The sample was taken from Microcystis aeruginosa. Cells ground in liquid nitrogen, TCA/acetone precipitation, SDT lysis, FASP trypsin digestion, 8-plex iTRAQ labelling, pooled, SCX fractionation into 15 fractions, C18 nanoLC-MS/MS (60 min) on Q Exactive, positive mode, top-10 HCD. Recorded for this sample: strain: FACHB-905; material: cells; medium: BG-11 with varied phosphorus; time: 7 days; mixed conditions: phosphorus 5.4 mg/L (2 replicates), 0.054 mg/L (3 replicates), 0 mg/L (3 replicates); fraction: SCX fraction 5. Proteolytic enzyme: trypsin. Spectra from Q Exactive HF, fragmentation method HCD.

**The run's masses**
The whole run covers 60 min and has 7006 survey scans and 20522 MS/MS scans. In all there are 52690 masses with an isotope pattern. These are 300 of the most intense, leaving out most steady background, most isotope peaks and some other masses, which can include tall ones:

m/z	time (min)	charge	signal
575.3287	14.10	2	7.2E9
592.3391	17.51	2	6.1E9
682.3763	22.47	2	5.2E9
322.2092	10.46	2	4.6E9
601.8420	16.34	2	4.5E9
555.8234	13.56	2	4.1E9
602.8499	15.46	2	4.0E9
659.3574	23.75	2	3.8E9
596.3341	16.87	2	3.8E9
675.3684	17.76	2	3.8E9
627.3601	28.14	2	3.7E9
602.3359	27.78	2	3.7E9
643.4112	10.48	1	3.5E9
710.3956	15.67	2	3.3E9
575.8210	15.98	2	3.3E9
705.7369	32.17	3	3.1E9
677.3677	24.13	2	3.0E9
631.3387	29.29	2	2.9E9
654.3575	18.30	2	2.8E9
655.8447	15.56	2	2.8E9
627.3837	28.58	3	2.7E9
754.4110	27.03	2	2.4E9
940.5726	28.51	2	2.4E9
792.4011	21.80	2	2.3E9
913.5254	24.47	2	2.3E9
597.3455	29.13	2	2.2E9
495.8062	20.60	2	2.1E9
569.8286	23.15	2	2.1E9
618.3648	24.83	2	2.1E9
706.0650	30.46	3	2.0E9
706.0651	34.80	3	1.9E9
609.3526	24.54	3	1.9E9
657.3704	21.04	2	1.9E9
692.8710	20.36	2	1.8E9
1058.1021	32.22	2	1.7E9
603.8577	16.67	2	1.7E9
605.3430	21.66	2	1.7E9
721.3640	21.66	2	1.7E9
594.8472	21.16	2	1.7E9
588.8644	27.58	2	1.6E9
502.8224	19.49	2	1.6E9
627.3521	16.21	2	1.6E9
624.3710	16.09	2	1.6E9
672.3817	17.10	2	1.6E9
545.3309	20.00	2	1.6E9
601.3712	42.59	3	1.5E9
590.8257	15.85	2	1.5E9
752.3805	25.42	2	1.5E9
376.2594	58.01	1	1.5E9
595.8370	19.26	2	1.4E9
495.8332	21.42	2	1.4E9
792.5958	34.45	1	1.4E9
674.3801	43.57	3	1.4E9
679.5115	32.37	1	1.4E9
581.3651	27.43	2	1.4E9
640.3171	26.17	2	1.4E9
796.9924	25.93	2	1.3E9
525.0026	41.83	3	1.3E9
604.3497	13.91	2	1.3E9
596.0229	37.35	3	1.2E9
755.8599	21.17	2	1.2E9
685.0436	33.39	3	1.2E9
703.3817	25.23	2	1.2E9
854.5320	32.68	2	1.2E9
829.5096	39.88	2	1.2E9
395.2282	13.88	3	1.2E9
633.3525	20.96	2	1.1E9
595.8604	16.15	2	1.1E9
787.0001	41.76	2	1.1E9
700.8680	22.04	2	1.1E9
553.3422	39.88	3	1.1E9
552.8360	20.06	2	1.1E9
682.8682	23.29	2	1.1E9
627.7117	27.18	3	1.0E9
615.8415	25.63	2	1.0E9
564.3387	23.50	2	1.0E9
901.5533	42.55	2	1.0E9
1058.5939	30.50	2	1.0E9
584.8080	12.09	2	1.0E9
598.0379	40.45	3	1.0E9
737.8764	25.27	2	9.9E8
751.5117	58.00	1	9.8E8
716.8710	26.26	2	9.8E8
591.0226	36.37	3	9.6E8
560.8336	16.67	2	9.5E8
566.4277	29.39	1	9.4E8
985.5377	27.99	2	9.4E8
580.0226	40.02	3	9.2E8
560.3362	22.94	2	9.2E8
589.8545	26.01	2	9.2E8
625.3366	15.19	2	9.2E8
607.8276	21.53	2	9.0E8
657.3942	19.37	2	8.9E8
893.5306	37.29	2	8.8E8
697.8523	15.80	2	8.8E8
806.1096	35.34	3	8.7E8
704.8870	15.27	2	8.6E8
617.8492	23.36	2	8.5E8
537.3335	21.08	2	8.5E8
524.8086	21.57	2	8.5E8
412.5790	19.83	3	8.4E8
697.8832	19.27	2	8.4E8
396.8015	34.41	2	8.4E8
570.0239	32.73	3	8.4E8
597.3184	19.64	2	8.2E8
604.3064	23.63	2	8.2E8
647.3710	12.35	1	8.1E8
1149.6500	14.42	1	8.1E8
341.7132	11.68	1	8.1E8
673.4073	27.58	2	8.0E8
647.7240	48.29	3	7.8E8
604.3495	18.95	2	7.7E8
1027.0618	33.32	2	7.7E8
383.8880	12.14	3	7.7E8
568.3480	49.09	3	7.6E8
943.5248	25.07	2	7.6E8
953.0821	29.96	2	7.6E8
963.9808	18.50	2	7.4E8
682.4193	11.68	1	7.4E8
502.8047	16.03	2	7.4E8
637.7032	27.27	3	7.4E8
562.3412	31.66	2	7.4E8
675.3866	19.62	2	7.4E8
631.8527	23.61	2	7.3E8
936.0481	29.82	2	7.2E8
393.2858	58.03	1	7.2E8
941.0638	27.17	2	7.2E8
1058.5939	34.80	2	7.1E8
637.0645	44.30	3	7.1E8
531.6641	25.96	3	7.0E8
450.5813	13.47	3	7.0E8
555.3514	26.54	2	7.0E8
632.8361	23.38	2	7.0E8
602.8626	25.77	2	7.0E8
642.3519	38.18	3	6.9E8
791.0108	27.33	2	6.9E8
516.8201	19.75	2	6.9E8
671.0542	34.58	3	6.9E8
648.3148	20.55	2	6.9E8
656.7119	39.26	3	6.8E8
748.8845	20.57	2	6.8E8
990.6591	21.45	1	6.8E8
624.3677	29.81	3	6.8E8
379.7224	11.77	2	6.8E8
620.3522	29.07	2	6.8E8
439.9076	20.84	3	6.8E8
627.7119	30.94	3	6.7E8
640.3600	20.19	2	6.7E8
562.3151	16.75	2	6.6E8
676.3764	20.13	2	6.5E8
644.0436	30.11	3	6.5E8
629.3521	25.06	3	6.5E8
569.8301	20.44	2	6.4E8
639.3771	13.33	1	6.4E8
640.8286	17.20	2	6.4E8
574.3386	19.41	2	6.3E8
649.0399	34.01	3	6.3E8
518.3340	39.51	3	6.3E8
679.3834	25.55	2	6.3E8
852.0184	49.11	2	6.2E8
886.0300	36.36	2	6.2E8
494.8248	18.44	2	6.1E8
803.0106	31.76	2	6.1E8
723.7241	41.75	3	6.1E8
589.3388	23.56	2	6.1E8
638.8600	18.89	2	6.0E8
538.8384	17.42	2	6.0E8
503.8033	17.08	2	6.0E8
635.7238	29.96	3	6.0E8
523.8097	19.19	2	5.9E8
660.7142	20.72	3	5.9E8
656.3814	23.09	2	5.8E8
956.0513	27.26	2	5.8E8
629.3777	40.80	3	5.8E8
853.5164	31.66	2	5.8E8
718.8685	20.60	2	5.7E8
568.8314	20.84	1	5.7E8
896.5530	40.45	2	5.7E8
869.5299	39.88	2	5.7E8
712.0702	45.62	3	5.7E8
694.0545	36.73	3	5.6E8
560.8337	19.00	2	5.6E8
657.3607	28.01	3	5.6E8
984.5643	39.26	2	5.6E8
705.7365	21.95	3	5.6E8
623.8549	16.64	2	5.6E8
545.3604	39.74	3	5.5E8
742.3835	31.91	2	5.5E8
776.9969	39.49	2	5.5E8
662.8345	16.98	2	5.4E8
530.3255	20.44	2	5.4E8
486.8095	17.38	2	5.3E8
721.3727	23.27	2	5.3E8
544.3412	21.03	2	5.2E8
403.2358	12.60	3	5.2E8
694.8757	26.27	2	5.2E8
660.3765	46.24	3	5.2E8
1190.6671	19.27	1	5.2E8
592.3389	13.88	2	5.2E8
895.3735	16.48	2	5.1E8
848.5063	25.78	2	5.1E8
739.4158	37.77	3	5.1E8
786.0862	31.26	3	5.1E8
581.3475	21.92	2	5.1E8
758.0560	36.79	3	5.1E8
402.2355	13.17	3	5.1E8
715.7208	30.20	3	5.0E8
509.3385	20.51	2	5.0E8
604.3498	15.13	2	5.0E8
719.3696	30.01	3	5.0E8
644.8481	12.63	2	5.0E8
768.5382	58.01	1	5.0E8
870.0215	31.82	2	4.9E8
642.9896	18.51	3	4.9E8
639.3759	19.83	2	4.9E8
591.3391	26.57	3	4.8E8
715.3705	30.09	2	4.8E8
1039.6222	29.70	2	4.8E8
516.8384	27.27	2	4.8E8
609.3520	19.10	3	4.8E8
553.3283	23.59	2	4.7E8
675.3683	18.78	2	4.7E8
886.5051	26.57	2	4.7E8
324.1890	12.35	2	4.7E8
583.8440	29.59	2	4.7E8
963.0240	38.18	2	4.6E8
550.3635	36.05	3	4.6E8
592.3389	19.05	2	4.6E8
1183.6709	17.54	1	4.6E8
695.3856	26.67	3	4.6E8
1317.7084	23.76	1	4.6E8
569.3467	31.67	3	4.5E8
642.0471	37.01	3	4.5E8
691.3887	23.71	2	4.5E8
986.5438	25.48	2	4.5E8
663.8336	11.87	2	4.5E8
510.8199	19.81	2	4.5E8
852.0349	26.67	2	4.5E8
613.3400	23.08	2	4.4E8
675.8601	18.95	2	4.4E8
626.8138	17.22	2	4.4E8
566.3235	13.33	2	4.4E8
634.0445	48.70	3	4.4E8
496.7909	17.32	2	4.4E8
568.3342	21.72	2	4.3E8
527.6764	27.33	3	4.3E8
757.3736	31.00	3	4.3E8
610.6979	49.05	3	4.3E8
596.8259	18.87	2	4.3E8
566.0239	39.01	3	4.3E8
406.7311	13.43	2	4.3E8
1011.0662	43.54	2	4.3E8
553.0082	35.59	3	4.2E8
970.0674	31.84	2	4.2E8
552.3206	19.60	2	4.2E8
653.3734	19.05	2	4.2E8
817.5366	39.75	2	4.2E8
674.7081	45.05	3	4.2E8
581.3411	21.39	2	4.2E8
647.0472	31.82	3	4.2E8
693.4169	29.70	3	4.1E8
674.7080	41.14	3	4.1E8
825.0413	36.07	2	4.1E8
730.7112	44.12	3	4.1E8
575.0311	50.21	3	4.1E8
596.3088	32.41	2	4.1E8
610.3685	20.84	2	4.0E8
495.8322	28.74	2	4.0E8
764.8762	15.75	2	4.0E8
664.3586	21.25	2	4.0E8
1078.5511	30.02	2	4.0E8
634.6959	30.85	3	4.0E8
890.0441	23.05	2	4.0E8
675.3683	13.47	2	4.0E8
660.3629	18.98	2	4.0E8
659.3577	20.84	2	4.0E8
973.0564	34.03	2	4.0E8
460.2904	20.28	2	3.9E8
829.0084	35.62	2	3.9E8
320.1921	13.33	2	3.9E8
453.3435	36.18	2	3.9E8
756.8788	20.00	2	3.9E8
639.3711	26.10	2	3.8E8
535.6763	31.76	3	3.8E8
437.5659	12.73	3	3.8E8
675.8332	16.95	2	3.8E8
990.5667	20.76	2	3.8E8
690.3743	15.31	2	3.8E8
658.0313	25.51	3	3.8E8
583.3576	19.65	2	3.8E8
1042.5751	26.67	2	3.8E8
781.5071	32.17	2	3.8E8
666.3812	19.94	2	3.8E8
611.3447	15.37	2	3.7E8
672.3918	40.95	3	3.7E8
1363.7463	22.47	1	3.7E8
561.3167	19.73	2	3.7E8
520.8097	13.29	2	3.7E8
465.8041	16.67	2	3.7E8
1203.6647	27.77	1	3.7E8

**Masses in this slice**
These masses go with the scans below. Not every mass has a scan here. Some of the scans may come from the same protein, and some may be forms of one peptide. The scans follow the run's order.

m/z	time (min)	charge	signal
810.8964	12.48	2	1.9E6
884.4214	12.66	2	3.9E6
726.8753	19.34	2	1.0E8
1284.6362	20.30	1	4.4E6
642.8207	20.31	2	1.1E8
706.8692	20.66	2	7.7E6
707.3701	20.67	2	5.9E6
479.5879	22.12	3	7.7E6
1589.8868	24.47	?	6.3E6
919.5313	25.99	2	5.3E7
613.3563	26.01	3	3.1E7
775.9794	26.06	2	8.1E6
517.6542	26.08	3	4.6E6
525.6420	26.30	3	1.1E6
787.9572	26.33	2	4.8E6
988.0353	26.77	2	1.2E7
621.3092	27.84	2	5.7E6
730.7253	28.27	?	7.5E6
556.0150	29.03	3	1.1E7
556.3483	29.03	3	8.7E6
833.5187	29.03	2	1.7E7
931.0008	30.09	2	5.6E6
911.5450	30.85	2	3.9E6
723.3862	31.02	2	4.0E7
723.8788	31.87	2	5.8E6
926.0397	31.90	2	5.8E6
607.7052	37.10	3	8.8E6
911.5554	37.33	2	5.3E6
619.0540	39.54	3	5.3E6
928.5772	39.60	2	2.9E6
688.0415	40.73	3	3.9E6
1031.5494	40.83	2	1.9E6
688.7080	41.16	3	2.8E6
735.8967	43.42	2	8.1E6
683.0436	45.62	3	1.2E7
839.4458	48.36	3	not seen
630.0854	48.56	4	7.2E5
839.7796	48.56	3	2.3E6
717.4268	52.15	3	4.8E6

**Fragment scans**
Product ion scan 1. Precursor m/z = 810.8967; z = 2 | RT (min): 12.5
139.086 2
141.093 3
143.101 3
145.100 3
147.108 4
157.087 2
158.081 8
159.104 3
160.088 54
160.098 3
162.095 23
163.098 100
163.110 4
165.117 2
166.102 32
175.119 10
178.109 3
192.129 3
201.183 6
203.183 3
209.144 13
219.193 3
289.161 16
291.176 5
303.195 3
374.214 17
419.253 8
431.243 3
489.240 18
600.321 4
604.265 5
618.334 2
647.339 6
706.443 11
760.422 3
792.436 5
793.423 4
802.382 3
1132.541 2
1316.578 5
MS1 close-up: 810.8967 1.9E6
Peak annotations: y1 +R (175.12); y3 +AQ (374.21); y4 +D (489.24); y5 +N[+0.9840] (604.27); b1 +[+304.2054]-N (419.25); b3 +NN (647.34); b4 +I (760.42); b7 +QQ[+0.9840]N[+0.9840] (1132.54); precursor-NH3++ (802.38)
Peptide candidates:
#1 [+304.2054]-NNNIQQ[+0.9840]N[+0.9840]DAQR (confidence 0.60)
#2 [+304.2054]-NNNIQ[+0.9840]QN[+0.9840]DAQR (confidence 0.40)
Too few site-determining ions to place the modification firmly.
Source protein: Acetylglutamate kinase (argB, B0JHB1)

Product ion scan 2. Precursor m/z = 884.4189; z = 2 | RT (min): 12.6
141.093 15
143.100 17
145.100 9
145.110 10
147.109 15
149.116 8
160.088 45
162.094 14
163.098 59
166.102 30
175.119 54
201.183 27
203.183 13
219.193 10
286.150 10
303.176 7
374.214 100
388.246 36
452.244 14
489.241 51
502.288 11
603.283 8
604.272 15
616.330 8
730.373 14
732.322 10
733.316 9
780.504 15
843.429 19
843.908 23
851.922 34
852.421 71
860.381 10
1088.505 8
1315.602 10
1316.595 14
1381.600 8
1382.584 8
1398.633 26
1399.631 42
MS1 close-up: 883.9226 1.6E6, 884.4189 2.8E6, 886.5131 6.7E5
Peak annotations: y1 +R (175.12); y2 +Q (303.18); y3 +A (374.21); y4 +D (489.24); y5 +N[+0.9840] (604.27); y6 +Q (732.32); y7 +Q (860.38); y11 (1315.60); b1 +[+304.2054]-M[+15.9949] (452.24); y2-NH3 (286.15); b4-CH4SO (730.37); precursor-CH4SO++ (851.92); precursor-CH4SO++ isotope (852.42); y11 isotope (1316.60)
Peptide candidates:
#1 [+304.2054]-M[+15.9949]NNNIQQN[+0.9840]DAQR at M+1 (confidence 0.80)
#2 none of these (confidence 0.20)
Source protein: Acetylglutamate kinase (argB, B0JHB1), if the peptide is right

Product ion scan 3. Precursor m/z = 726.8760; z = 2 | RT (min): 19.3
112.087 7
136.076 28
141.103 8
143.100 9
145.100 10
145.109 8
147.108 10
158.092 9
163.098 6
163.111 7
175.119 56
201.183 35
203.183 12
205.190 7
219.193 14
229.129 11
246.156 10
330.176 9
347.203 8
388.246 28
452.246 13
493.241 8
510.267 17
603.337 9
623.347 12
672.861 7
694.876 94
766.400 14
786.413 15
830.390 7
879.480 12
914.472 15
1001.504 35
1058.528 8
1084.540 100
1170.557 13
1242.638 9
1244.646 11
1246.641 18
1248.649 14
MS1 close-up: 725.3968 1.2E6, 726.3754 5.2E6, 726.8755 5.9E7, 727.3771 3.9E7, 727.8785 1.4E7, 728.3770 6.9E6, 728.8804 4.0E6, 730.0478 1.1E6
Peak annotations: y1 +R (175.12); y2 +A (246.16); y3 +T (347.20); y4 +Y (510.27); y5 +I (623.35); y6 +Y (786.41); y7 +Q (914.47); y8 +S (1001.50); b1 +[+304.2054]-M[+15.9949] (452.25); y1-NH3 (158.09); y2-NH3 (229.13); y3-NH3 (330.18); y4-NH3 (493.24); b3-CH4SO (603.34); b4-CH4SO (766.40); precursor-CH4SO++ (694.88); Imm-R-NH3 (112.09); Imm-Y (136.08)
Peptide candidates:
#1 [+304.2054]-M[+15.9949]SQYIYTAR (confidence 0.99)
Source protein: Small ribosomal subunit protein uS2 (rpsB, B0JTL2)

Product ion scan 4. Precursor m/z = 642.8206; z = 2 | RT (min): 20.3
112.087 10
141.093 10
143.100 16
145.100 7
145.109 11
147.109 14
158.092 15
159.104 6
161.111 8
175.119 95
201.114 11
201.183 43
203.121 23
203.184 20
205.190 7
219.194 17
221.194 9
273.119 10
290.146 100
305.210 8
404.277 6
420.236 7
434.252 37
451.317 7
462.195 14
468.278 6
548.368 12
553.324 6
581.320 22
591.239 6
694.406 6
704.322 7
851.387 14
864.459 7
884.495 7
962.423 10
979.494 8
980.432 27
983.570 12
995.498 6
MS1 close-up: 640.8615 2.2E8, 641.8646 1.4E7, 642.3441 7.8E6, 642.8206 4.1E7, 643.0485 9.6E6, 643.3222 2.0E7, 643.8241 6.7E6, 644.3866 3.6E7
Peak annotations: y1 +R (175.12); y2 +D (290.15); y4 +GD (462.20); y5 +E (591.24); y6 +I (704.32); y7 +F (851.39); b1 +[+304.2054]-E (434.25); b2 +F (581.32); b3 +I (694.41); b6 +EGD (995.50); y1-NH3 (158.09); y2-NH3 (273.12); a2 (553.32); Imm-R-NH3 (112.09); intact tag (305.21)
Peptide candidates:
#1 [+304.2054]-EFIEGDDR (confidence 0.99)
Source protein: Photosystem II extrinsic protein U (psbU, B0JNP1)

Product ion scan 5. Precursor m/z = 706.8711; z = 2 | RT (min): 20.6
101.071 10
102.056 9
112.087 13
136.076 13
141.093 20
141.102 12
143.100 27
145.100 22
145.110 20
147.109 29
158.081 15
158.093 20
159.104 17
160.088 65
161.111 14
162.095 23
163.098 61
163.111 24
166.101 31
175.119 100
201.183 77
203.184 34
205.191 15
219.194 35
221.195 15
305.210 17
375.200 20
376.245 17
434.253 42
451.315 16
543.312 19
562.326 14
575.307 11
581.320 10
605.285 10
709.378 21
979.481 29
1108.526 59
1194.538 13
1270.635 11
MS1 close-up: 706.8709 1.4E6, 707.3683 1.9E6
Peak annotations: y1 +R (175.12); y3 +AE (375.20); y5 +TE (605.29); y8 +FQV (979.48); b1 +[+304.2054]-E (434.25); b2 +F (581.32); b3 +Q (709.38); y1-NH3 (158.09); Imm-Q (101.07); Imm-E (102.06); Imm-R-NH3 (112.09); intact tag (305.21)
Peptide candidates:
#1 [+304.2054]-EFQVTEAER (confidence 0.99)
Source protein: Mrr restriction system protein (mrr, B0JVR1)

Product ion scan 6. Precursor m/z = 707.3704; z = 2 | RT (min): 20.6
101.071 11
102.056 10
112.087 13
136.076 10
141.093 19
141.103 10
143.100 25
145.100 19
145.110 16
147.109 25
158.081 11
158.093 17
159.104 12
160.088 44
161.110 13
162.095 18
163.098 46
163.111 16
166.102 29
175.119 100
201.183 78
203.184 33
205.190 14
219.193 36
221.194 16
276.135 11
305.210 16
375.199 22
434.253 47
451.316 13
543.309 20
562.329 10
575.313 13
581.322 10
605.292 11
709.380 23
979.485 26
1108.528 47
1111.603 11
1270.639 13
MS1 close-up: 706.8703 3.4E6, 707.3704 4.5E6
Peak annotations: y1 +R (175.12); y3 +AE (375.20); y5 +TE (605.29); y8 +FQV (979.49); b1 +[+304.2054]-E (434.25); b2 +F (581.32); b3 +Q (709.38); y1-NH3 (158.09); Imm-Q (101.07); Imm-E (102.06); Imm-R-NH3 (112.09)
Peptide candidates:
#1 [+304.2054]-EFQVTEAER at M+1 (confidence 0.99)
Source protein: Mrr restriction system protein (mrr, B0JVR1)

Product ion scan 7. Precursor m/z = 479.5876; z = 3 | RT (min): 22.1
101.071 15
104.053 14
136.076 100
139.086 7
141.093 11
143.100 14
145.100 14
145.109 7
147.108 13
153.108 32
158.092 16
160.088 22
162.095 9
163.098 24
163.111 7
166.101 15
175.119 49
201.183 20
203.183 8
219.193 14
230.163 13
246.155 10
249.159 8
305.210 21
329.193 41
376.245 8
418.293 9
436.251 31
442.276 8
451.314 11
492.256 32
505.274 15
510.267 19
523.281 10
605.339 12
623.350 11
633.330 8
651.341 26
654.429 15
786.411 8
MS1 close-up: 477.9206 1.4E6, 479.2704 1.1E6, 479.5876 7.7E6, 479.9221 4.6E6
Compared with scan 3, this peptide measures about 16.00 Da lighter. Shared peaks include that scan's y1, y2, y4, y5 and y6. Moved by the same mass: scan 3's b1 to 436.25.
Peak annotations: y1 +R (175.12); y2 +A (246.16); y4 +YT (510.27); y5 +I (623.35); y6 +Y (786.41); b1 +[+304.2054]-M (436.25); b2 +S (523.28); b3 +Q (651.34); y1-NH3 (158.09); y3-H2O (329.19); y4-H2O (492.26); y5-H2O (605.34); b2-H2O (505.27); b3-H2O (633.33); Imm-Q (101.07); Imm-M (104.05); Imm-Y (136.08); intact tag (305.21)
Peptide candidates:
#1 [+304.2054]-MSQYIYTAR (confidence 0.99)
Source protein: Small ribosomal subunit protein uS2 (rpsB, B0JTL2)

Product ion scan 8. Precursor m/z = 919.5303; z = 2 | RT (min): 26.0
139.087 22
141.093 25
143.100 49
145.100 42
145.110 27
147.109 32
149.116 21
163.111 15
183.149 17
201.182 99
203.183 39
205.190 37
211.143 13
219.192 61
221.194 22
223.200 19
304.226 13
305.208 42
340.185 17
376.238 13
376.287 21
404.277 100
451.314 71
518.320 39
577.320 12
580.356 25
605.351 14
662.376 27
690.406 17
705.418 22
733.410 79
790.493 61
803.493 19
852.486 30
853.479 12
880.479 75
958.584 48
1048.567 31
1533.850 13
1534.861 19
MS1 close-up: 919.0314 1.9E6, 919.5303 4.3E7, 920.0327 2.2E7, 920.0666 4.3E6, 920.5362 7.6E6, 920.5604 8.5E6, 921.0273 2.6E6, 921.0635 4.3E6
Peak annotations: y1 +K[+304.2054] (451.31); y2 +E (580.36); y4 +PI (790.49); y6 +PA (958.58); b1 +[+304.2054]-V (404.28); b2 +N (518.32); b3 +S (605.35); b4 +G (662.38); b5 +A (733.41); b6 +F (880.48); b8 +PA (1048.57); a1 (376.29); a5 (705.42); a6 (852.49); internal PI-CO (183.15); internal PI (211.14); internal PIE (340.19); intact tag (305.21)
Peptide candidates:
#1 [+304.2054]-VNSGAFPAPIEK[+304.2054] (confidence 0.99)

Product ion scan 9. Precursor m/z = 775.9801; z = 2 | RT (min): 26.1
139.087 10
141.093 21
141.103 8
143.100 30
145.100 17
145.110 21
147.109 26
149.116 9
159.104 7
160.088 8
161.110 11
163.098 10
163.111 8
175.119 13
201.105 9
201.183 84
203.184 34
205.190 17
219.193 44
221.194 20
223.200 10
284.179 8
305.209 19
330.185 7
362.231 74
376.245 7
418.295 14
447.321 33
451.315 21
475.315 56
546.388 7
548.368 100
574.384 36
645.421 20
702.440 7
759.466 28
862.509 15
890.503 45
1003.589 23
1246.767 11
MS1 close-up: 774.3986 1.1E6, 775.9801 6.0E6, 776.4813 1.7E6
Peak annotations: y1 +K[+304.2054] (451.32); y2 +P (548.37); b1 +[+304.2054]-G (362.23); b2 +I (475.32); b3 +V (574.38); b4 +A (645.42); b5 +G (702.44); b6 +G (759.47); b7 +M (890.50); b8 +I (1003.59); a2 (447.32); a3 (546.39); a7 (862.51); intact tag (305.21)
Peptide candidates:
#1 [+304.2054]-GIVAGGMIPK[+304.2054] (confidence 0.99)
Source protein: Acetylglutamate kinase (argB, B0JHB1)

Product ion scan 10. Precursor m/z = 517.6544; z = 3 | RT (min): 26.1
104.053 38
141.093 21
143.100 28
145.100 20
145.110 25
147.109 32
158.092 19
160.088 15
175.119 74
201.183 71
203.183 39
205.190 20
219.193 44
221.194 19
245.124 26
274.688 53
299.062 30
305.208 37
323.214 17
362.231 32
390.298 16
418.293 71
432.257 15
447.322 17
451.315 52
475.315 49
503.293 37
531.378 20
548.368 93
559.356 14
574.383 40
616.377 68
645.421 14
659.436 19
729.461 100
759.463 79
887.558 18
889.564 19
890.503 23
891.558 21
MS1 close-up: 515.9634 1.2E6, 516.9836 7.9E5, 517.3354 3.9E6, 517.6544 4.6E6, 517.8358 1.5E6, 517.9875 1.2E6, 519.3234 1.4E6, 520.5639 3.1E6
Same neutral mass as scan 9, in a different charge state and at about the same time. Recurring here: scan 9's b1, b2, b3, b4, b6, b7, y1 and y2.
Peak annotations: y1 +K[+304.2054] (451.32); y2 +P (548.37); y2++ (274.69); b1 +[+304.2054]-G (362.23); b2 +I (475.32); b3 +V (574.38); b4 +A (645.42); b6 +GG (759.46); b7 +M (890.50); a2 (447.32); Imm-M (104.05); intact tag (305.21)
Peptide candidates:
#1 [+304.2054]-GIVAGGMIPK[+304.2054] (confidence 0.99)
Source protein: Acetylglutamate kinase (argB, B0JHB1)
Further peaks fit a co-eluting peptide: [+304.2054]-IIAGLSR [z=2] - y1 (175.12); y4 (432.26); y5 (503.29); b2 (531.38); y6 (616.38); b4 (659.44)

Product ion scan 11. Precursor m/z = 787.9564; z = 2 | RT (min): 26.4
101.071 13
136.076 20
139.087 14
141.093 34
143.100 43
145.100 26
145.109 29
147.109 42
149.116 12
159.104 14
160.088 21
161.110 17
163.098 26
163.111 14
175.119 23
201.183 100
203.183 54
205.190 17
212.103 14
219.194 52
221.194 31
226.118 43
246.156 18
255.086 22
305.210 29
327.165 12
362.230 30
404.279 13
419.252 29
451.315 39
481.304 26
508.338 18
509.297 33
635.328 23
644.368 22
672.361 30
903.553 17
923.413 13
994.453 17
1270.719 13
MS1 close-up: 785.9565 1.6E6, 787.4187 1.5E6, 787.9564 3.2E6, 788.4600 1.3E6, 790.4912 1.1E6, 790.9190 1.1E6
Peak annotations: y1 +K[+304.2054] (451.32); y2 +G (508.34); y6 (903.55); b1 +[+304.2054]-G (362.23); b2 +F (509.30); b3 +Y (672.36); a2 (481.30); a3 (644.37); Imm-Y (136.08); intact tag (305.21)
Peptide candidates:
#1 [+304.2054]-GFYPNLAGK[+304.2054] (confidence 0.99)
Source protein: Photosystem II extrinsic protein U (psbU, B0JNP1)

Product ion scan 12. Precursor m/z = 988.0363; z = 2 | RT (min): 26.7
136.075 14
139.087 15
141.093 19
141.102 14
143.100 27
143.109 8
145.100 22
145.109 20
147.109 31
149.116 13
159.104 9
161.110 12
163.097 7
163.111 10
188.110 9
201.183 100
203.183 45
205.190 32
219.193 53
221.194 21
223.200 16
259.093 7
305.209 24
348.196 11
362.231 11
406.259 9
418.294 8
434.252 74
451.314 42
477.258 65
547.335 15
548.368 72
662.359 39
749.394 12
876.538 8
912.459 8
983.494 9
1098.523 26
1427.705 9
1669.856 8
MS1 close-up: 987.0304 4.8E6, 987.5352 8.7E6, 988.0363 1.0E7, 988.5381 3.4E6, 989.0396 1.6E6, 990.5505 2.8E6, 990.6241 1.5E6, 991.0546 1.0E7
Peak annotations: y1 +K[+304.2054] (451.31); y2 +P (548.37); y5 +LTN (876.54); y10 (1427.71); b1 +[+304.2054]-E (434.25); b2 +I (547.34); b3 +D (662.36); b4 +S (749.39); b5 +Y (912.46); b6 +A (983.49); b7 +D (1098.52); a1 (406.26); Imm-Y (136.08); intact tag (305.21)
Peptide candidates:
#1 [+304.2054]-EIDSYADLTNPK[+304.2054] at M+1 (confidence 0.99)
Source protein: Iron transport system substrate-binding protein (MAE_56680, B0JHS8)

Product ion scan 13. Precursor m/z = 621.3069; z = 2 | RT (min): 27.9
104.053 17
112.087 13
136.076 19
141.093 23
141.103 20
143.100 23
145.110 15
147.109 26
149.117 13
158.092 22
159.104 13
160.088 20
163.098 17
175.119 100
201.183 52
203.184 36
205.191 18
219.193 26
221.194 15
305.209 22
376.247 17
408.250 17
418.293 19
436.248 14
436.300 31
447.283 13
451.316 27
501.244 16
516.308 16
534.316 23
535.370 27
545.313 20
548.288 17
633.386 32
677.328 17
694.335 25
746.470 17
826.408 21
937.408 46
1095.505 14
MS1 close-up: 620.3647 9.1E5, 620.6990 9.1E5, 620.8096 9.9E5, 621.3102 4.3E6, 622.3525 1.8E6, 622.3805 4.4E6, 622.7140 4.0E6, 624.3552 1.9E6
Peak annotations: y1 +R (175.12); y4 +LME (548.29); y5 +E (677.33); b1 +[+304.2054]-M (436.25); b3 +EE (694.34); y1-NH3 (158.09); a1 (408.25); Imm-M (104.05); Imm-R-NH3 (112.09)
Peptide candidates:
#1 [+304.2054]-MEELMER (confidence 0.90)
Source protein: DUF1825 domain-containing protein (MAE_25370, B0JI61)

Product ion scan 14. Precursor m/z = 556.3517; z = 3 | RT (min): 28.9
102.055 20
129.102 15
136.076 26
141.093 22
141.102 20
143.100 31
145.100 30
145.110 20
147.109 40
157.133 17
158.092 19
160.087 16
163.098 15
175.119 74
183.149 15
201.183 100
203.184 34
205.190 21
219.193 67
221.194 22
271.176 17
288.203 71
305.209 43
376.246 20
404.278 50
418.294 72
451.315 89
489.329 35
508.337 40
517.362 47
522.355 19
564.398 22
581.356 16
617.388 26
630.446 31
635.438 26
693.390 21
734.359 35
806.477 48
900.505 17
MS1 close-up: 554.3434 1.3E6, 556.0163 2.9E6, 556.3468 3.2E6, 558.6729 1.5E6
Peak annotations: y1 +K[+304.2054] (451.32); y2 +L (564.40); y3 +A (635.44); b1 +[+304.2054]-I (418.29); b2 +A (489.33); b3 +Q (617.39); b6-H2O (900.51); Imm-E (102.06); intact tag (305.21)
Peptide candidates:
#1 [+304.2054]-IAQAETIALK[+304.2054] at M+1 (confidence 0.99)
Source protein: Nitrilase homolog (MAE_51130, B0JX48)

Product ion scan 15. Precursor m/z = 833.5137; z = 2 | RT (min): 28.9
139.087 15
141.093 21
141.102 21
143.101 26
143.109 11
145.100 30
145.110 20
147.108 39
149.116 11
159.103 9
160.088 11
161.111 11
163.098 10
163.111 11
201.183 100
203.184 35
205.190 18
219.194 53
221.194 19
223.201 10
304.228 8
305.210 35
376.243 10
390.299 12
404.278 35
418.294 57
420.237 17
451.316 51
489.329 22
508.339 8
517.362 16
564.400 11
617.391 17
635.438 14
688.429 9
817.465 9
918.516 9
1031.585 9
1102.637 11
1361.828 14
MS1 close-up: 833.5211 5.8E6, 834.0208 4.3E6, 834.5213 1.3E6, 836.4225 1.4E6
Peak annotations: y1 +K[+304.2054] (451.32); y2 +L (564.40); y3 +A (635.44); b1 +[+304.2054]-I (418.29); b2 +A (489.33); b3 +Q (617.39); b4 +A (688.43); b5 +E (817.47); b6 +T (918.52); b8 +IA (1102.64); a1 (390.30); intact tag (305.21)
Peptide candidates:
#1 [+304.2054]-IAQAETIALK[+304.2054] (confidence 0.90)
Source protein: Nitrilase homolog (MAE_51130, B0JX48)

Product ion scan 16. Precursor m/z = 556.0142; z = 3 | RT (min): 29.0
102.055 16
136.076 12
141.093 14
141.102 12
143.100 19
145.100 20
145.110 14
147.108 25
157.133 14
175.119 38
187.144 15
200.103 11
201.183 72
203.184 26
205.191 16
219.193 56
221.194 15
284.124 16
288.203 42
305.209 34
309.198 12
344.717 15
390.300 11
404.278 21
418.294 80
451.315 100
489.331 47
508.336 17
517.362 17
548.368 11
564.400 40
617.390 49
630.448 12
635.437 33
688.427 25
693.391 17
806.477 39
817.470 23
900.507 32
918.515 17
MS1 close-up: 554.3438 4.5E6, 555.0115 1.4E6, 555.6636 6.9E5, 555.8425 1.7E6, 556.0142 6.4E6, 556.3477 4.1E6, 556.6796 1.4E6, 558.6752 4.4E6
Same neutral mass as scan 15, at another charge and at about the same time. Recurring here: scan 15's b2, b3, b4, b5, b6, y1, y2 and y3.
Peak annotations: y1 +K[+304.2054] (451.32); y2 +L (564.40); y3 +A (635.44); b1 +[+304.2054]-I (418.29); b2 +A (489.33); b3 +Q (617.39); b4 +A (688.43); b5 +E (817.47); b6 +T (918.52); b6-H2O (900.51); a1 (390.30); internal AQ (200.10); Imm-E (102.06); intact tag (305.21)
Peptide candidates:
#1 [+304.2054]-IAQAETIALK[+304.2054] (confidence 0.99)
Source protein: Nitrilase homolog (MAE_51130, B0JX48)

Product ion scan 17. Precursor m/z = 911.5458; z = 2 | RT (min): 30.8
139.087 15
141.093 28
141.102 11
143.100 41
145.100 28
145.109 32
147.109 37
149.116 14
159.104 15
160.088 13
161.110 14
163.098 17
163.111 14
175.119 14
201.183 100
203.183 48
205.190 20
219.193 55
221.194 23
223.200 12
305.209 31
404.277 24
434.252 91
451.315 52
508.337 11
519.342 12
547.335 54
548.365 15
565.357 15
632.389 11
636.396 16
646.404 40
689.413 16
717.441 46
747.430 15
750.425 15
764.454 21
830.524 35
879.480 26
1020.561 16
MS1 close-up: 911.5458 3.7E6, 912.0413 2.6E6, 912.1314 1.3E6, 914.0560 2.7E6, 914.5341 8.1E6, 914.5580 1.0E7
Peak annotations: y1 +K[+304.2054] (451.32); y2 +G (508.34); y3 +G (565.36); y4 +A (636.40); y5 +Q (764.45); y6 +N[+0.9840] (879.48); b1 +[+304.2054]-E (434.25); b2 +I (547.34); b3 +V (646.40); b4 +A (717.44); b5 +L (830.52); y5-NH3 (747.43); a2 (519.34); intact tag (305.21)
Peptide candidates:
#1 [+304.2054]-EIVALIN[+0.9840]QAGGK[+304.2054] (confidence 0.98)
Source protein: Acetylglutamate kinase (argB, B0JHB1)

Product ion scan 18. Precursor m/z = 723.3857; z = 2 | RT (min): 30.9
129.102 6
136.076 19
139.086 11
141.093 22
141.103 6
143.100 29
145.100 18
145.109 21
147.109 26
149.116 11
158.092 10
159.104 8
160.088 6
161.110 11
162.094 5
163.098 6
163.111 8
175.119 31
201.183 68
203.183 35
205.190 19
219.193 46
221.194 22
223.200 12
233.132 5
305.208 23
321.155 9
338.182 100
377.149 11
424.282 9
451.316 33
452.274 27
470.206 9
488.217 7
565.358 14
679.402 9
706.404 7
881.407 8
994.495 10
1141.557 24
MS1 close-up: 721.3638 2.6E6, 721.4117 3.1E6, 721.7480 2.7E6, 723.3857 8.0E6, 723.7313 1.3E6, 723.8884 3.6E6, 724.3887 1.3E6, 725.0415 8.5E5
Peak annotations: y1 +R (175.12); y2 +Y (338.18); y7 (881.41); y8 +I (994.50); b1 +[+304.2054]-F (452.27); b2 +I (565.36); b3 +N (679.40); y1-NH3 (158.09); y2-NH3 (321.16); a1 (424.28); Imm-Y (136.08)
Peptide candidates:
#1 [+304.2054]-FINSLNDYR (confidence 0.99)
Source protein: Poly(3-hydroxyalkanoate) polymerase subunit PhaE (phaE, B0JWT9)

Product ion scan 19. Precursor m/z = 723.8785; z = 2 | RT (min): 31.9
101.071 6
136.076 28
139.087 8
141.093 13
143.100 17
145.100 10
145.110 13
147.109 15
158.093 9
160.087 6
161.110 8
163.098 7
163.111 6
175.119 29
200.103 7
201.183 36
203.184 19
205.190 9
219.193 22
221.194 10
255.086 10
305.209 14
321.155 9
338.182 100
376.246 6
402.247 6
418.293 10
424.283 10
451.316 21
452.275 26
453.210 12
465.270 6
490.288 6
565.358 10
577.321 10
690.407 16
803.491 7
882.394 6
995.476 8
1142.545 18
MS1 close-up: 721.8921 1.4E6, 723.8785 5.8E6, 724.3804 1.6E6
Relative to scan 18, the neutral mass is about 0.99 Da heavier. Recurring here: that scan's b1, b2, y1 and y2. Moved by the same mass: scan 18's y7 to 882.39, y8 to 995.48.
Peak annotations: y1 +R (175.12); y2 +Y (338.18); y3 +D (453.21); y7 (882.39); y8 +I (995.48); b1 +[+304.2054]-F (452.28); b2 +I (565.36); y1-NH3 (158.09); y2-NH3 (321.16); a1 (424.28); Imm-Y (136.08)
Peptide candidates:
#1 [+304.2054]-FINSLN[+0.9840]DYR (confidence 0.90)
#2 [+304.2054]-FIN[+0.9840]SLNDYR (confidence 0.10)
Too few site-determining ions to place the modification firmly.
Source protein: Poly(3-hydroxyalkanoate) polymerase subunit PhaE (phaE, B0JWT9)

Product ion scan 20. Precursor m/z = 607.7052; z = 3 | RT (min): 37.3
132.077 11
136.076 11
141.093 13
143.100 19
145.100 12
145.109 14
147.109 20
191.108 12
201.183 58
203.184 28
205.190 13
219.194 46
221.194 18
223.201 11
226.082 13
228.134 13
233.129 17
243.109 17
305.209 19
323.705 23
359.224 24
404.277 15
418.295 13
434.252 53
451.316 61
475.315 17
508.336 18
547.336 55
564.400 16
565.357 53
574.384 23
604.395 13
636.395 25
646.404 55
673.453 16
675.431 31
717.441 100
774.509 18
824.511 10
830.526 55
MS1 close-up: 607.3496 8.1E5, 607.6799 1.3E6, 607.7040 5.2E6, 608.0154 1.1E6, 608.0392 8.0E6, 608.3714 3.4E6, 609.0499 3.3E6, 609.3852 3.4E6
Relative to scan 17, the neutral mass is about 0.98 Da lighter. The peaks in common include that scan's b2, b3, b4, b5, y1, y2, y3 and y4.
Peak annotations: y1 +K[+304.2054] (451.32); y2 +G (508.34); y3 +G (565.36); y4 +A (636.40); b1 +[+304.2054]-E (434.25); b2 +I (547.34); b3 +V (646.40); b4 +A (717.44); b5 +L (830.53); internal IN (228.13); internal NQ (243.11); intact tag (305.21)
Peptide candidates:
#1 [+304.2054]-EIVALINQAGGK[+304.2054] (confidence 0.99)
Source protein: Acetylglutamate kinase (argB, B0JHB1)

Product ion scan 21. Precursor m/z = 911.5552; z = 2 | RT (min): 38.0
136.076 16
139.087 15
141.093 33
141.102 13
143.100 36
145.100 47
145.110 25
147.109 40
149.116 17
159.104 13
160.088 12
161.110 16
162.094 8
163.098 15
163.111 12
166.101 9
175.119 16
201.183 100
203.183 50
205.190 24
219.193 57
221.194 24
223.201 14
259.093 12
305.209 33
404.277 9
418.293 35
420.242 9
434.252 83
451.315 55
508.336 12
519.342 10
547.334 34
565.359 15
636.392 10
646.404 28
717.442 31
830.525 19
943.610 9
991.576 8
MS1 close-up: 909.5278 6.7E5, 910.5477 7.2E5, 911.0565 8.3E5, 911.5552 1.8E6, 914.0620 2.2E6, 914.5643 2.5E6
Peak annotations: y1 +K[+304.2054] (451.32); y2 +G (508.34); y3 +G (565.36); y4 +A (636.39); y7 +INQ (991.58); b1 +[+304.2054]-E (434.25); b2 +I (547.33); b3 +V (646.40); b4 +A (717.44); b5 +L (830.53); b6 +I (943.61); a2 (519.34); intact tag (305.21)
Peptide candidates:
#1 [+304.2054]-EIVALINQAGGK[+304.2054] at M+1 (confidence 0.99)
Source protein: Acetylglutamate kinase (argB, B0JHB1)

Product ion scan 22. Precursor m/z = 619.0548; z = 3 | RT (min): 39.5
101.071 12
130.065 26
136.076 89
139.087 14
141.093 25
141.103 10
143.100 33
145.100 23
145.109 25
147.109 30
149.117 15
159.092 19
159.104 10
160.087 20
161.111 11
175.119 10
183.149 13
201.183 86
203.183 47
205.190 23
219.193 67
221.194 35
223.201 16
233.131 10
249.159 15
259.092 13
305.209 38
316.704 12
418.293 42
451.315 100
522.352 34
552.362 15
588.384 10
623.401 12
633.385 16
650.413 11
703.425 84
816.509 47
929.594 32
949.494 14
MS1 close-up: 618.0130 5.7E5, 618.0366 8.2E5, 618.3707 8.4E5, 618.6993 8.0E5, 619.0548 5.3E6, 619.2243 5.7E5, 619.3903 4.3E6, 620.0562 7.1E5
Peak annotations: y1 +K[+304.2054] (451.32); y2 +A (522.35); y3 +Q (650.41); b1 +[+304.2054]-L (418.29); b4 +GLD (703.43); b5 +I (816.51); b6 +I (929.59); y3-NH3 (633.39); Imm-Q (101.07); Imm-Y (136.08); intact tag (305.21)
Peptide candidates:
#1 [+304.2054]-LGLDIIYIQAK[+304.2054] (confidence 0.99)
Source protein: Mrr restriction system protein (mrr, B0JVR1)

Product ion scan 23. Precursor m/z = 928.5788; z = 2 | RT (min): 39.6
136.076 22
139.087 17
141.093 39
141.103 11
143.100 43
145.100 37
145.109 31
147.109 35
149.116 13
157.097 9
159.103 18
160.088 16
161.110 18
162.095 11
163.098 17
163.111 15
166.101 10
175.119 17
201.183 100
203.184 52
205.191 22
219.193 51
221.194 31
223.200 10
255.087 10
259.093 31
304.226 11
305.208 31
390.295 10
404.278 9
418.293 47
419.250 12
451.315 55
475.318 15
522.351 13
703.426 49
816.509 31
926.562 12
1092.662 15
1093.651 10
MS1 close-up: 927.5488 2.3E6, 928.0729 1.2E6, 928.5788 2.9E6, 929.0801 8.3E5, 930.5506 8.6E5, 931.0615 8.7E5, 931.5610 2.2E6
Peak annotations: y1 +K[+304.2054] (451.32); y2 +A (522.35); y5 +YIQ (926.56); b1 +[+304.2054]-L (418.29); b2 +G (475.32); b4 +LD (703.43); b5 +I (816.51); b7 +IY (1092.66); a1 (390.30); Imm-Y (136.08)
Peptide candidates:
#1 [+304.2054]-LGLDIIYIQAK[+304.2054] at M+1 (confidence 0.99)
Source protein: Mrr restriction system protein (mrr, B0JVR1)

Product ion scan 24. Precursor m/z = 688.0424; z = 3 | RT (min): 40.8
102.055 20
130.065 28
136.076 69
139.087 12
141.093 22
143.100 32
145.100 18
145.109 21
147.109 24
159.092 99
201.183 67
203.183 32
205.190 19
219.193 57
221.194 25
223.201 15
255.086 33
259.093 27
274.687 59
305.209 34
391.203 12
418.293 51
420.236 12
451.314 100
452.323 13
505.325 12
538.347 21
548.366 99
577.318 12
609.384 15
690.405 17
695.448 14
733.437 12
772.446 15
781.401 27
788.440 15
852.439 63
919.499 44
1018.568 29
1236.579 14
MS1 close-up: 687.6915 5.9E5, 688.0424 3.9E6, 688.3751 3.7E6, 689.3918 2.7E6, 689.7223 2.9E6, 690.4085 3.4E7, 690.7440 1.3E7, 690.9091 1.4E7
Peak annotations: y1 +K[+304.2054] (451.31); y2 +P (548.37); y2++ (274.69); b1 +[+304.2054]-L (418.29); b2 +S (505.33); b4 +M[+15.9949]E (781.40); b5 +A (852.44); b5-CH4SO (788.44); b8-H2O (1236.58); Imm-E (102.06); Imm-W (159.09); intact tag (305.21)
Peptide candidates:
#1 [+304.2054]-LSM[+15.9949]EAWESIFPK[+304.2054] (confidence 0.99)
Source protein: Poly(3-hydroxyalkanoate) polymerase subunit PhaE (phaE, B0JWT9)

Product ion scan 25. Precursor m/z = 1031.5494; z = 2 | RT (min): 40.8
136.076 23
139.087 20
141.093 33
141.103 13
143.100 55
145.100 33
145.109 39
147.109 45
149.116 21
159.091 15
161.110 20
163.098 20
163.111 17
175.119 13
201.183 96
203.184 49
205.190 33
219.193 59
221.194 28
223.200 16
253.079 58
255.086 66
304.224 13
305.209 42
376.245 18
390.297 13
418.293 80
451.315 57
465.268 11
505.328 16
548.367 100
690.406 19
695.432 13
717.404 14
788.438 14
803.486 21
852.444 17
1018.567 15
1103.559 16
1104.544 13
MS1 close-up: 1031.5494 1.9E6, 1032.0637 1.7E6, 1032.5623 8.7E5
The same neutral mass as scan 24, in a different charge state and at about the same time. The peaks in common include scan 24's b1, b2, b5, y1 and y2.
Peak annotations: y1 +K[+304.2054] (451.32); y2 +P (548.37); y3 +F (695.43); b1 +[+304.2054]-L (418.29); b2 +S (505.33); b5 +M[+15.9949]EA (852.44); b4-CH4SO (717.40); b5-CH4SO (788.44); b7-CH4SO (1103.56); a1 (390.30); Imm-W (159.09); intact tag (305.21)
Peptide candidates:
#1 [+304.2054]-LSM[+15.9949]EAWESIFPK[+304.2054] (confidence 0.90)
Source protein: Poly(3-hydroxyalkanoate) polymerase subunit PhaE (phaE, B0JWT9)

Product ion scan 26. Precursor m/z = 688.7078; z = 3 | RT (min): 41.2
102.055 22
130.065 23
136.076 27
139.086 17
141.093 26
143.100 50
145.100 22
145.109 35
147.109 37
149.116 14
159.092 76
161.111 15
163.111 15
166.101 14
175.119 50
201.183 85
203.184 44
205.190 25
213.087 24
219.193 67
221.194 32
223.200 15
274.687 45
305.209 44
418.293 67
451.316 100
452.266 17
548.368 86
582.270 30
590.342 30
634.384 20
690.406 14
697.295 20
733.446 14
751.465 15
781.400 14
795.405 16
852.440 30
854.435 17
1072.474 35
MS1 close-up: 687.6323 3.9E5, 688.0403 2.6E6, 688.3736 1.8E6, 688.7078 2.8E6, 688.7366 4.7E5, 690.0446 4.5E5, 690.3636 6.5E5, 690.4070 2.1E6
Peak annotations: y1 +K[+304.2054] (451.32); y2 +P (548.37); y2++ (274.69); b1 +[+304.2054]-L (418.29); b4 +SM[+15.9949]E (781.40); b5 +A (852.44); Imm-E (102.06); Imm-W (159.09); intact tag (305.21)
Peptide candidates:
#1 [+304.2054]-LSM[+15.9949]EAWESIFPK[+304.2054] at M+2 (confidence 0.60)
#2 none of these (confidence 0.40)
Source protein: Poly(3-hydroxyalkanoate) polymerase subunit PhaE (phaE, B0JWT9), if the peptide is right

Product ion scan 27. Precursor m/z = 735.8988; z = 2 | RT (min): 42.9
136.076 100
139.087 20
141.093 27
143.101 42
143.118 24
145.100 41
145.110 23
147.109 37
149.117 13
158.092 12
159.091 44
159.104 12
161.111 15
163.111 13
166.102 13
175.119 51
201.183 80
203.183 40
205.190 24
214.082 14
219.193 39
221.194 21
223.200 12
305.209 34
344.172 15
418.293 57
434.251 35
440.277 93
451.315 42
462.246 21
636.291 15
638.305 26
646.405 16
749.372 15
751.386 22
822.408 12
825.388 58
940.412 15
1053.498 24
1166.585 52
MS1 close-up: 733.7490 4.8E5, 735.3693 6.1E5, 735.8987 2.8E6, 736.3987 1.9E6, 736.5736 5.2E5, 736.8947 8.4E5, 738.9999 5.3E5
Peak annotations: y1 +R (175.12); y3 +TW (462.25); y6 +SFE (825.39); y7 +D (940.41); y8 +L (1053.50); b1 +[+304.2054]-L (418.29); b3 +LD (646.41); y1-NH3 (158.09); y2-NH3 (344.17); Imm-W (159.09)
Peptide candidates:
#1 [+304.2054]-LLDSFETWR (confidence 0.99)
Source protein: Poly(3-hydroxyalkanoate) polymerase subunit PhaE (phaE, B0JWT9)

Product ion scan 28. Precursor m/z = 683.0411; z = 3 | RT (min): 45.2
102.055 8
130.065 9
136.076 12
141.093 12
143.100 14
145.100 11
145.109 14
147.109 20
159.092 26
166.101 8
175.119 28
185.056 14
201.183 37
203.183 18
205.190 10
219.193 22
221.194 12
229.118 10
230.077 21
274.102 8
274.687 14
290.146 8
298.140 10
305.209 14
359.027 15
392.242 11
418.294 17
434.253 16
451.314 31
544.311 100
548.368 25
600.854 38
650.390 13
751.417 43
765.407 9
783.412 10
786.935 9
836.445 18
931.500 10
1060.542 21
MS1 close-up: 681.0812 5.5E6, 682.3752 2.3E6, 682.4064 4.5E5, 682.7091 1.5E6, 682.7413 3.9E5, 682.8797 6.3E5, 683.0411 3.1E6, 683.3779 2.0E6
Peak annotations: y1 +K[+304.2054] (451.31); y2 +P (548.37); y2++ (274.69); b1 +[+304.2054]-L (418.29); b4 +SME (765.41); b5 +A (836.45); Imm-E (102.06); Imm-W (159.09); intact tag (305.21)
Peptide candidates:
#1 [+304.2054]-LSMEAWESIFPK[+304.2054] at M+1 (confidence 0.70)
#2 none of these (confidence 0.30)
Source protein: Poly(3-hydroxyalkanoate) polymerase subunit PhaE (phaE, B0JWT9), if the peptide is right

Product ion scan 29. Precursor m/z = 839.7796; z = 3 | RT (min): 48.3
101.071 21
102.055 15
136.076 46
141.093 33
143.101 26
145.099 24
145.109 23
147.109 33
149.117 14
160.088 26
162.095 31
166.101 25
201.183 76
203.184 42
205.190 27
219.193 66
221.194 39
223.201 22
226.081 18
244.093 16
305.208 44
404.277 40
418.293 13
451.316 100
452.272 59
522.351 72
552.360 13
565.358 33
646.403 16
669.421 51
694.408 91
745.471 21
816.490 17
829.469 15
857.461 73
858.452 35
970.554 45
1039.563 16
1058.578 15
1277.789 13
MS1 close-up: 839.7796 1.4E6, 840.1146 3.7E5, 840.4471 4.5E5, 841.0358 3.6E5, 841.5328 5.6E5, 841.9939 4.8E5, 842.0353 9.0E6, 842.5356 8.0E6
Peak annotations: y1 +K[+304.2054] (451.32); y2 +A (522.35); y3 +F (669.42); y4 +F (816.49); y6 +QN (1058.58); b1 +[+304.2054]-F (452.27); b2 +L (565.36); b3 +E (694.41); b4 +Y (857.46); b5 +L (970.55); b6-H2O (1039.56); a4 (829.47); Imm-Q (101.07); Imm-E (102.06); Imm-Y (136.08); intact tag (305.21)
Peptide candidates:
#1 [+304.2054]-FLEYLSSNEAQNFFAK[+304.2054] at M+1 (confidence 0.95)
Source protein: Iron transport system substrate-binding protein (MAE_56680, B0JHS8)

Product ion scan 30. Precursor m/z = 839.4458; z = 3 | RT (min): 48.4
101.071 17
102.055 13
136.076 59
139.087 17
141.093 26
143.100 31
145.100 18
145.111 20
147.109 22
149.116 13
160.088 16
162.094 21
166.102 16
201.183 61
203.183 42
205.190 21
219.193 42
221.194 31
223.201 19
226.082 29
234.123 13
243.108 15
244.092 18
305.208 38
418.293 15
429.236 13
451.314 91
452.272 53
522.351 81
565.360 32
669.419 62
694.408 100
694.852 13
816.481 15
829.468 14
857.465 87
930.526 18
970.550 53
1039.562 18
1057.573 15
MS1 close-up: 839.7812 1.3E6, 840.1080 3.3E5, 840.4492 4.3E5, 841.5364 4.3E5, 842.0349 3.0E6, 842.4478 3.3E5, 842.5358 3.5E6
Peak annotations: y1 +K[+304.2054] (451.31); y2 +A (522.35); y3 +F (669.42); y4 +F (816.48); y5 +N (930.53); b2 +[+304.2054]-FL (565.36); b3 +E (694.41); b4 +Y (857.47); b5 +L (970.55); b6 +S (1057.57); b6-H2O (1039.56); a4 (829.47); internal NE-H2O (226.08); internal QN (243.11); internal NE (244.09); Imm-Q (101.07); Imm-E (102.06); Imm-Y (136.08); intact tag (305.21)
Peptide candidates:
#1 [+304.2054]-FLEYLSSNEAQNFFAK[+304.2054] (confidence 0.99)
Source protein: Iron transport system substrate-binding protein (MAE_56680, B0JHS8)

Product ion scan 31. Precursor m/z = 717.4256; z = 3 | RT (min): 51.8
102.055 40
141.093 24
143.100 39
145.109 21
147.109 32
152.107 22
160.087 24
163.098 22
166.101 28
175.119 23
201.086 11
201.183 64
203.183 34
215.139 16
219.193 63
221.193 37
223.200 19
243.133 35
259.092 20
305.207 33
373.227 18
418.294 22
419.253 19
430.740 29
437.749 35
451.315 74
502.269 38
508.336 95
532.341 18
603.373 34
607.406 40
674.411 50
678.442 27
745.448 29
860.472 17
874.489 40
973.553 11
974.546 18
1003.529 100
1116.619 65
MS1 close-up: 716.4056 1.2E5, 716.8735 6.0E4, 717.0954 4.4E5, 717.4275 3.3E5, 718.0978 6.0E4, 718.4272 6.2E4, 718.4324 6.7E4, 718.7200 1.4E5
Peak annotations: y1 +K[+304.2054] (451.32); y2 +G (508.34); y3 +V (607.41); y4 +A (678.44); b1 +[+304.2054]-N (419.25); b2 +L (532.34); b3 +A (603.37); b4 +A (674.41); b5 +A (745.45); b6 +E (874.49); b7 +E (1003.53); b8 +L (1116.62); internal AE (201.09); internal EL-CO (215.14); internal EL (243.13); internal EE (259.09); Imm-E (102.06)
Peptide candidates:
#1 [+304.2054]-NLAAAEELIELAVGK[+304.2054] at M+1 (confidence 0.99)
Source protein: Nitrilase homolog (MAE_51130, B0JX48)

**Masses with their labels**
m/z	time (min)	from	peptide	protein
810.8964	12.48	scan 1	[+304.2054]-NNNIQQ[+0.9840]N[+0.9840]DAQR (site uncertain)	argB
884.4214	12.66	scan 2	[+304.2054]-M[+15.9949]NNNIQQN[+0.9840]DAQR at M+1 (uncertain)	argB, if the peptide is right
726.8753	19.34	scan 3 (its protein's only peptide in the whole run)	[+304.2054]-M[+15.9949]SQYIYTAR	rpsB (rests on one peptide)
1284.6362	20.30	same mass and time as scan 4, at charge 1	[+304.2054]-EFIEGDDR	psbU
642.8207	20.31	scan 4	[+304.2054]-EFIEGDDR	psbU
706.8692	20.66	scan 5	[+304.2054]-EFQVTEAER	mrr
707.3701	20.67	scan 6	[+304.2054]-EFQVTEAER at M+1	mrr
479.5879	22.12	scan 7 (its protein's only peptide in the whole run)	[+304.2054]-MSQYIYTAR	rpsB (rests on one peptide)
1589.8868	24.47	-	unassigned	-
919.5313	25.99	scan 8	[+304.2054]-VNSGAFPAPIEK[+304.2054]	-
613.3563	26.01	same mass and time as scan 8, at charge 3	[+304.2054]-VNSGAFPAPIEK[+304.2054]	-
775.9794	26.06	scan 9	[+304.2054]-GIVAGGMIPK[+304.2054]	argB
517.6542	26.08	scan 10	[+304.2054]-GIVAGGMIPK[+304.2054]	argB
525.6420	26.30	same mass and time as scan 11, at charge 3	[+304.2054]-GFYPNLAGK[+304.2054]	psbU
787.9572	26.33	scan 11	[+304.2054]-GFYPNLAGK[+304.2054]	psbU
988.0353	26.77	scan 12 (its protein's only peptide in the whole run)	[+304.2054]-EIDSYADLTNPK[+304.2054] at M+1	Iron transport system substrate-binding protein (B0JHS8) (rests on one peptide)
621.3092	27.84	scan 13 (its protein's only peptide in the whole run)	[+304.2054]-MEELMER	DUF1825 domain-containing protein (B0JI61) (rests on one peptide)
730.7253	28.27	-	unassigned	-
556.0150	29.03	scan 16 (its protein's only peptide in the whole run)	[+304.2054]-IAQAETIALK[+304.2054]	Nitrilase homolog (B0JX48) (rests on one peptide)
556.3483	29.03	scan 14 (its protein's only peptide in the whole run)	[+304.2054]-IAQAETIALK[+304.2054] at M+1	Nitrilase homolog (B0JX48) (rests on one peptide)
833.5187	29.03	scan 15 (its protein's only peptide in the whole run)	[+304.2054]-IAQAETIALK[+304.2054]	Nitrilase homolog (B0JX48) (rests on one peptide)
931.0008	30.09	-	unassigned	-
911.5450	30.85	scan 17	[+304.2054]-EIVALIN[+0.9840]QAGGK[+304.2054]	argB
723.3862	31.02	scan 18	[+304.2054]-FINSLNDYR	phaE
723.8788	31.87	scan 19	[+304.2054]-FINSLN[+0.9840]DYR (site uncertain)	phaE
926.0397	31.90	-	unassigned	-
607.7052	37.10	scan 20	[+304.2054]-EIVALINQAGGK[+304.2054]	argB
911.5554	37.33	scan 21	[+304.2054]-EIVALINQAGGK[+304.2054] at M+1	argB
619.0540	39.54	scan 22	[+304.2054]-LGLDIIYIQAK[+304.2054]	mrr
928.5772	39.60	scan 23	[+304.2054]-LGLDIIYIQAK[+304.2054] at M+1	mrr
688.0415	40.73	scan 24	[+304.2054]-LSM[+15.9949]EAWESIFPK[+304.2054]	phaE
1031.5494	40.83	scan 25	[+304.2054]-LSM[+15.9949]EAWESIFPK[+304.2054]	phaE
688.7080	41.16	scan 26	[+304.2054]-LSM[+15.9949]EAWESIFPK[+304.2054] at M+2 (uncertain)	phaE, if the peptide is right
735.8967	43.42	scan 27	[+304.2054]-LLDSFETWR	phaE
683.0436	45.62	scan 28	[+304.2054]-LSMEAWESIFPK[+304.2054] at M+1 (uncertain)	phaE, if the peptide is right
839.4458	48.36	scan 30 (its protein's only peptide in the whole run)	[+304.2054]-FLEYLSSNEAQNFFAK[+304.2054]	Iron transport system substrate-binding protein (B0JHS8) (rests on one peptide)
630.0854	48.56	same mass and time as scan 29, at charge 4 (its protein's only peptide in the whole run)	[+304.2054]-FLEYLSSNEAQNFFAK[+304.2054] at M+1	Iron transport system substrate-binding protein (B0JHS8) (rests on one peptide)
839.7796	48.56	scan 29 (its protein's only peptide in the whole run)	[+304.2054]-FLEYLSSNEAQNFFAK[+304.2054] at M+1	Iron transport system substrate-binding protein (B0JHS8) (rests on one peptide)
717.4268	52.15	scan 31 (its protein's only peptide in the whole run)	[+304.2054]-NLAAAEELIELAVGK[+304.2054] at M+1	Nitrilase homolog (B0JX48) (rests on one peptide)

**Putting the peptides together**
- Scans 1, 9, 10, 17, 20 and 21: 3 peptides of Acetylglutamate kinase (argB, B0JHB1). These scans cover residues 2-12, 112-123 and 238-247 of its 295 residues. Scan 2 may belong here too.
- Scans 4 and 11: 2 peptides of Photosystem II extrinsic protein U (psbU, B0JNP1). These scans cover residues 72-80 and 122-129 of its 135 residues.
- Scans 5, 6, 22 and 23: 2 peptides of Mrr restriction system protein (mrr, B0JVR1). These scans cover residues 35-43 and 208-218 of its 307 residues.
- Scans 12, 29 and 30: 2 peptides of Iron transport system substrate-binding protein (MAE_56680, B0JHS8). These scans cover residues 151-162 and 286-301 of its 351 residues.
- Scans 14, 15, 16 and 31: 2 peptides of Nitrilase homolog (MAE_51130, B0JX48). These scans cover residues 20-34 and 55-64 of its 272 residues.
- Scans 18, 19, 24, 25 and 27: 3 peptides of Poly(3-hydroxyalkanoate) polymerase subunit PhaE (phaE, B0JWT9). These scans cover residues 68-79, 190-198 and 270-278 of its 331 residues. Scans 26 and 28 may belong here too.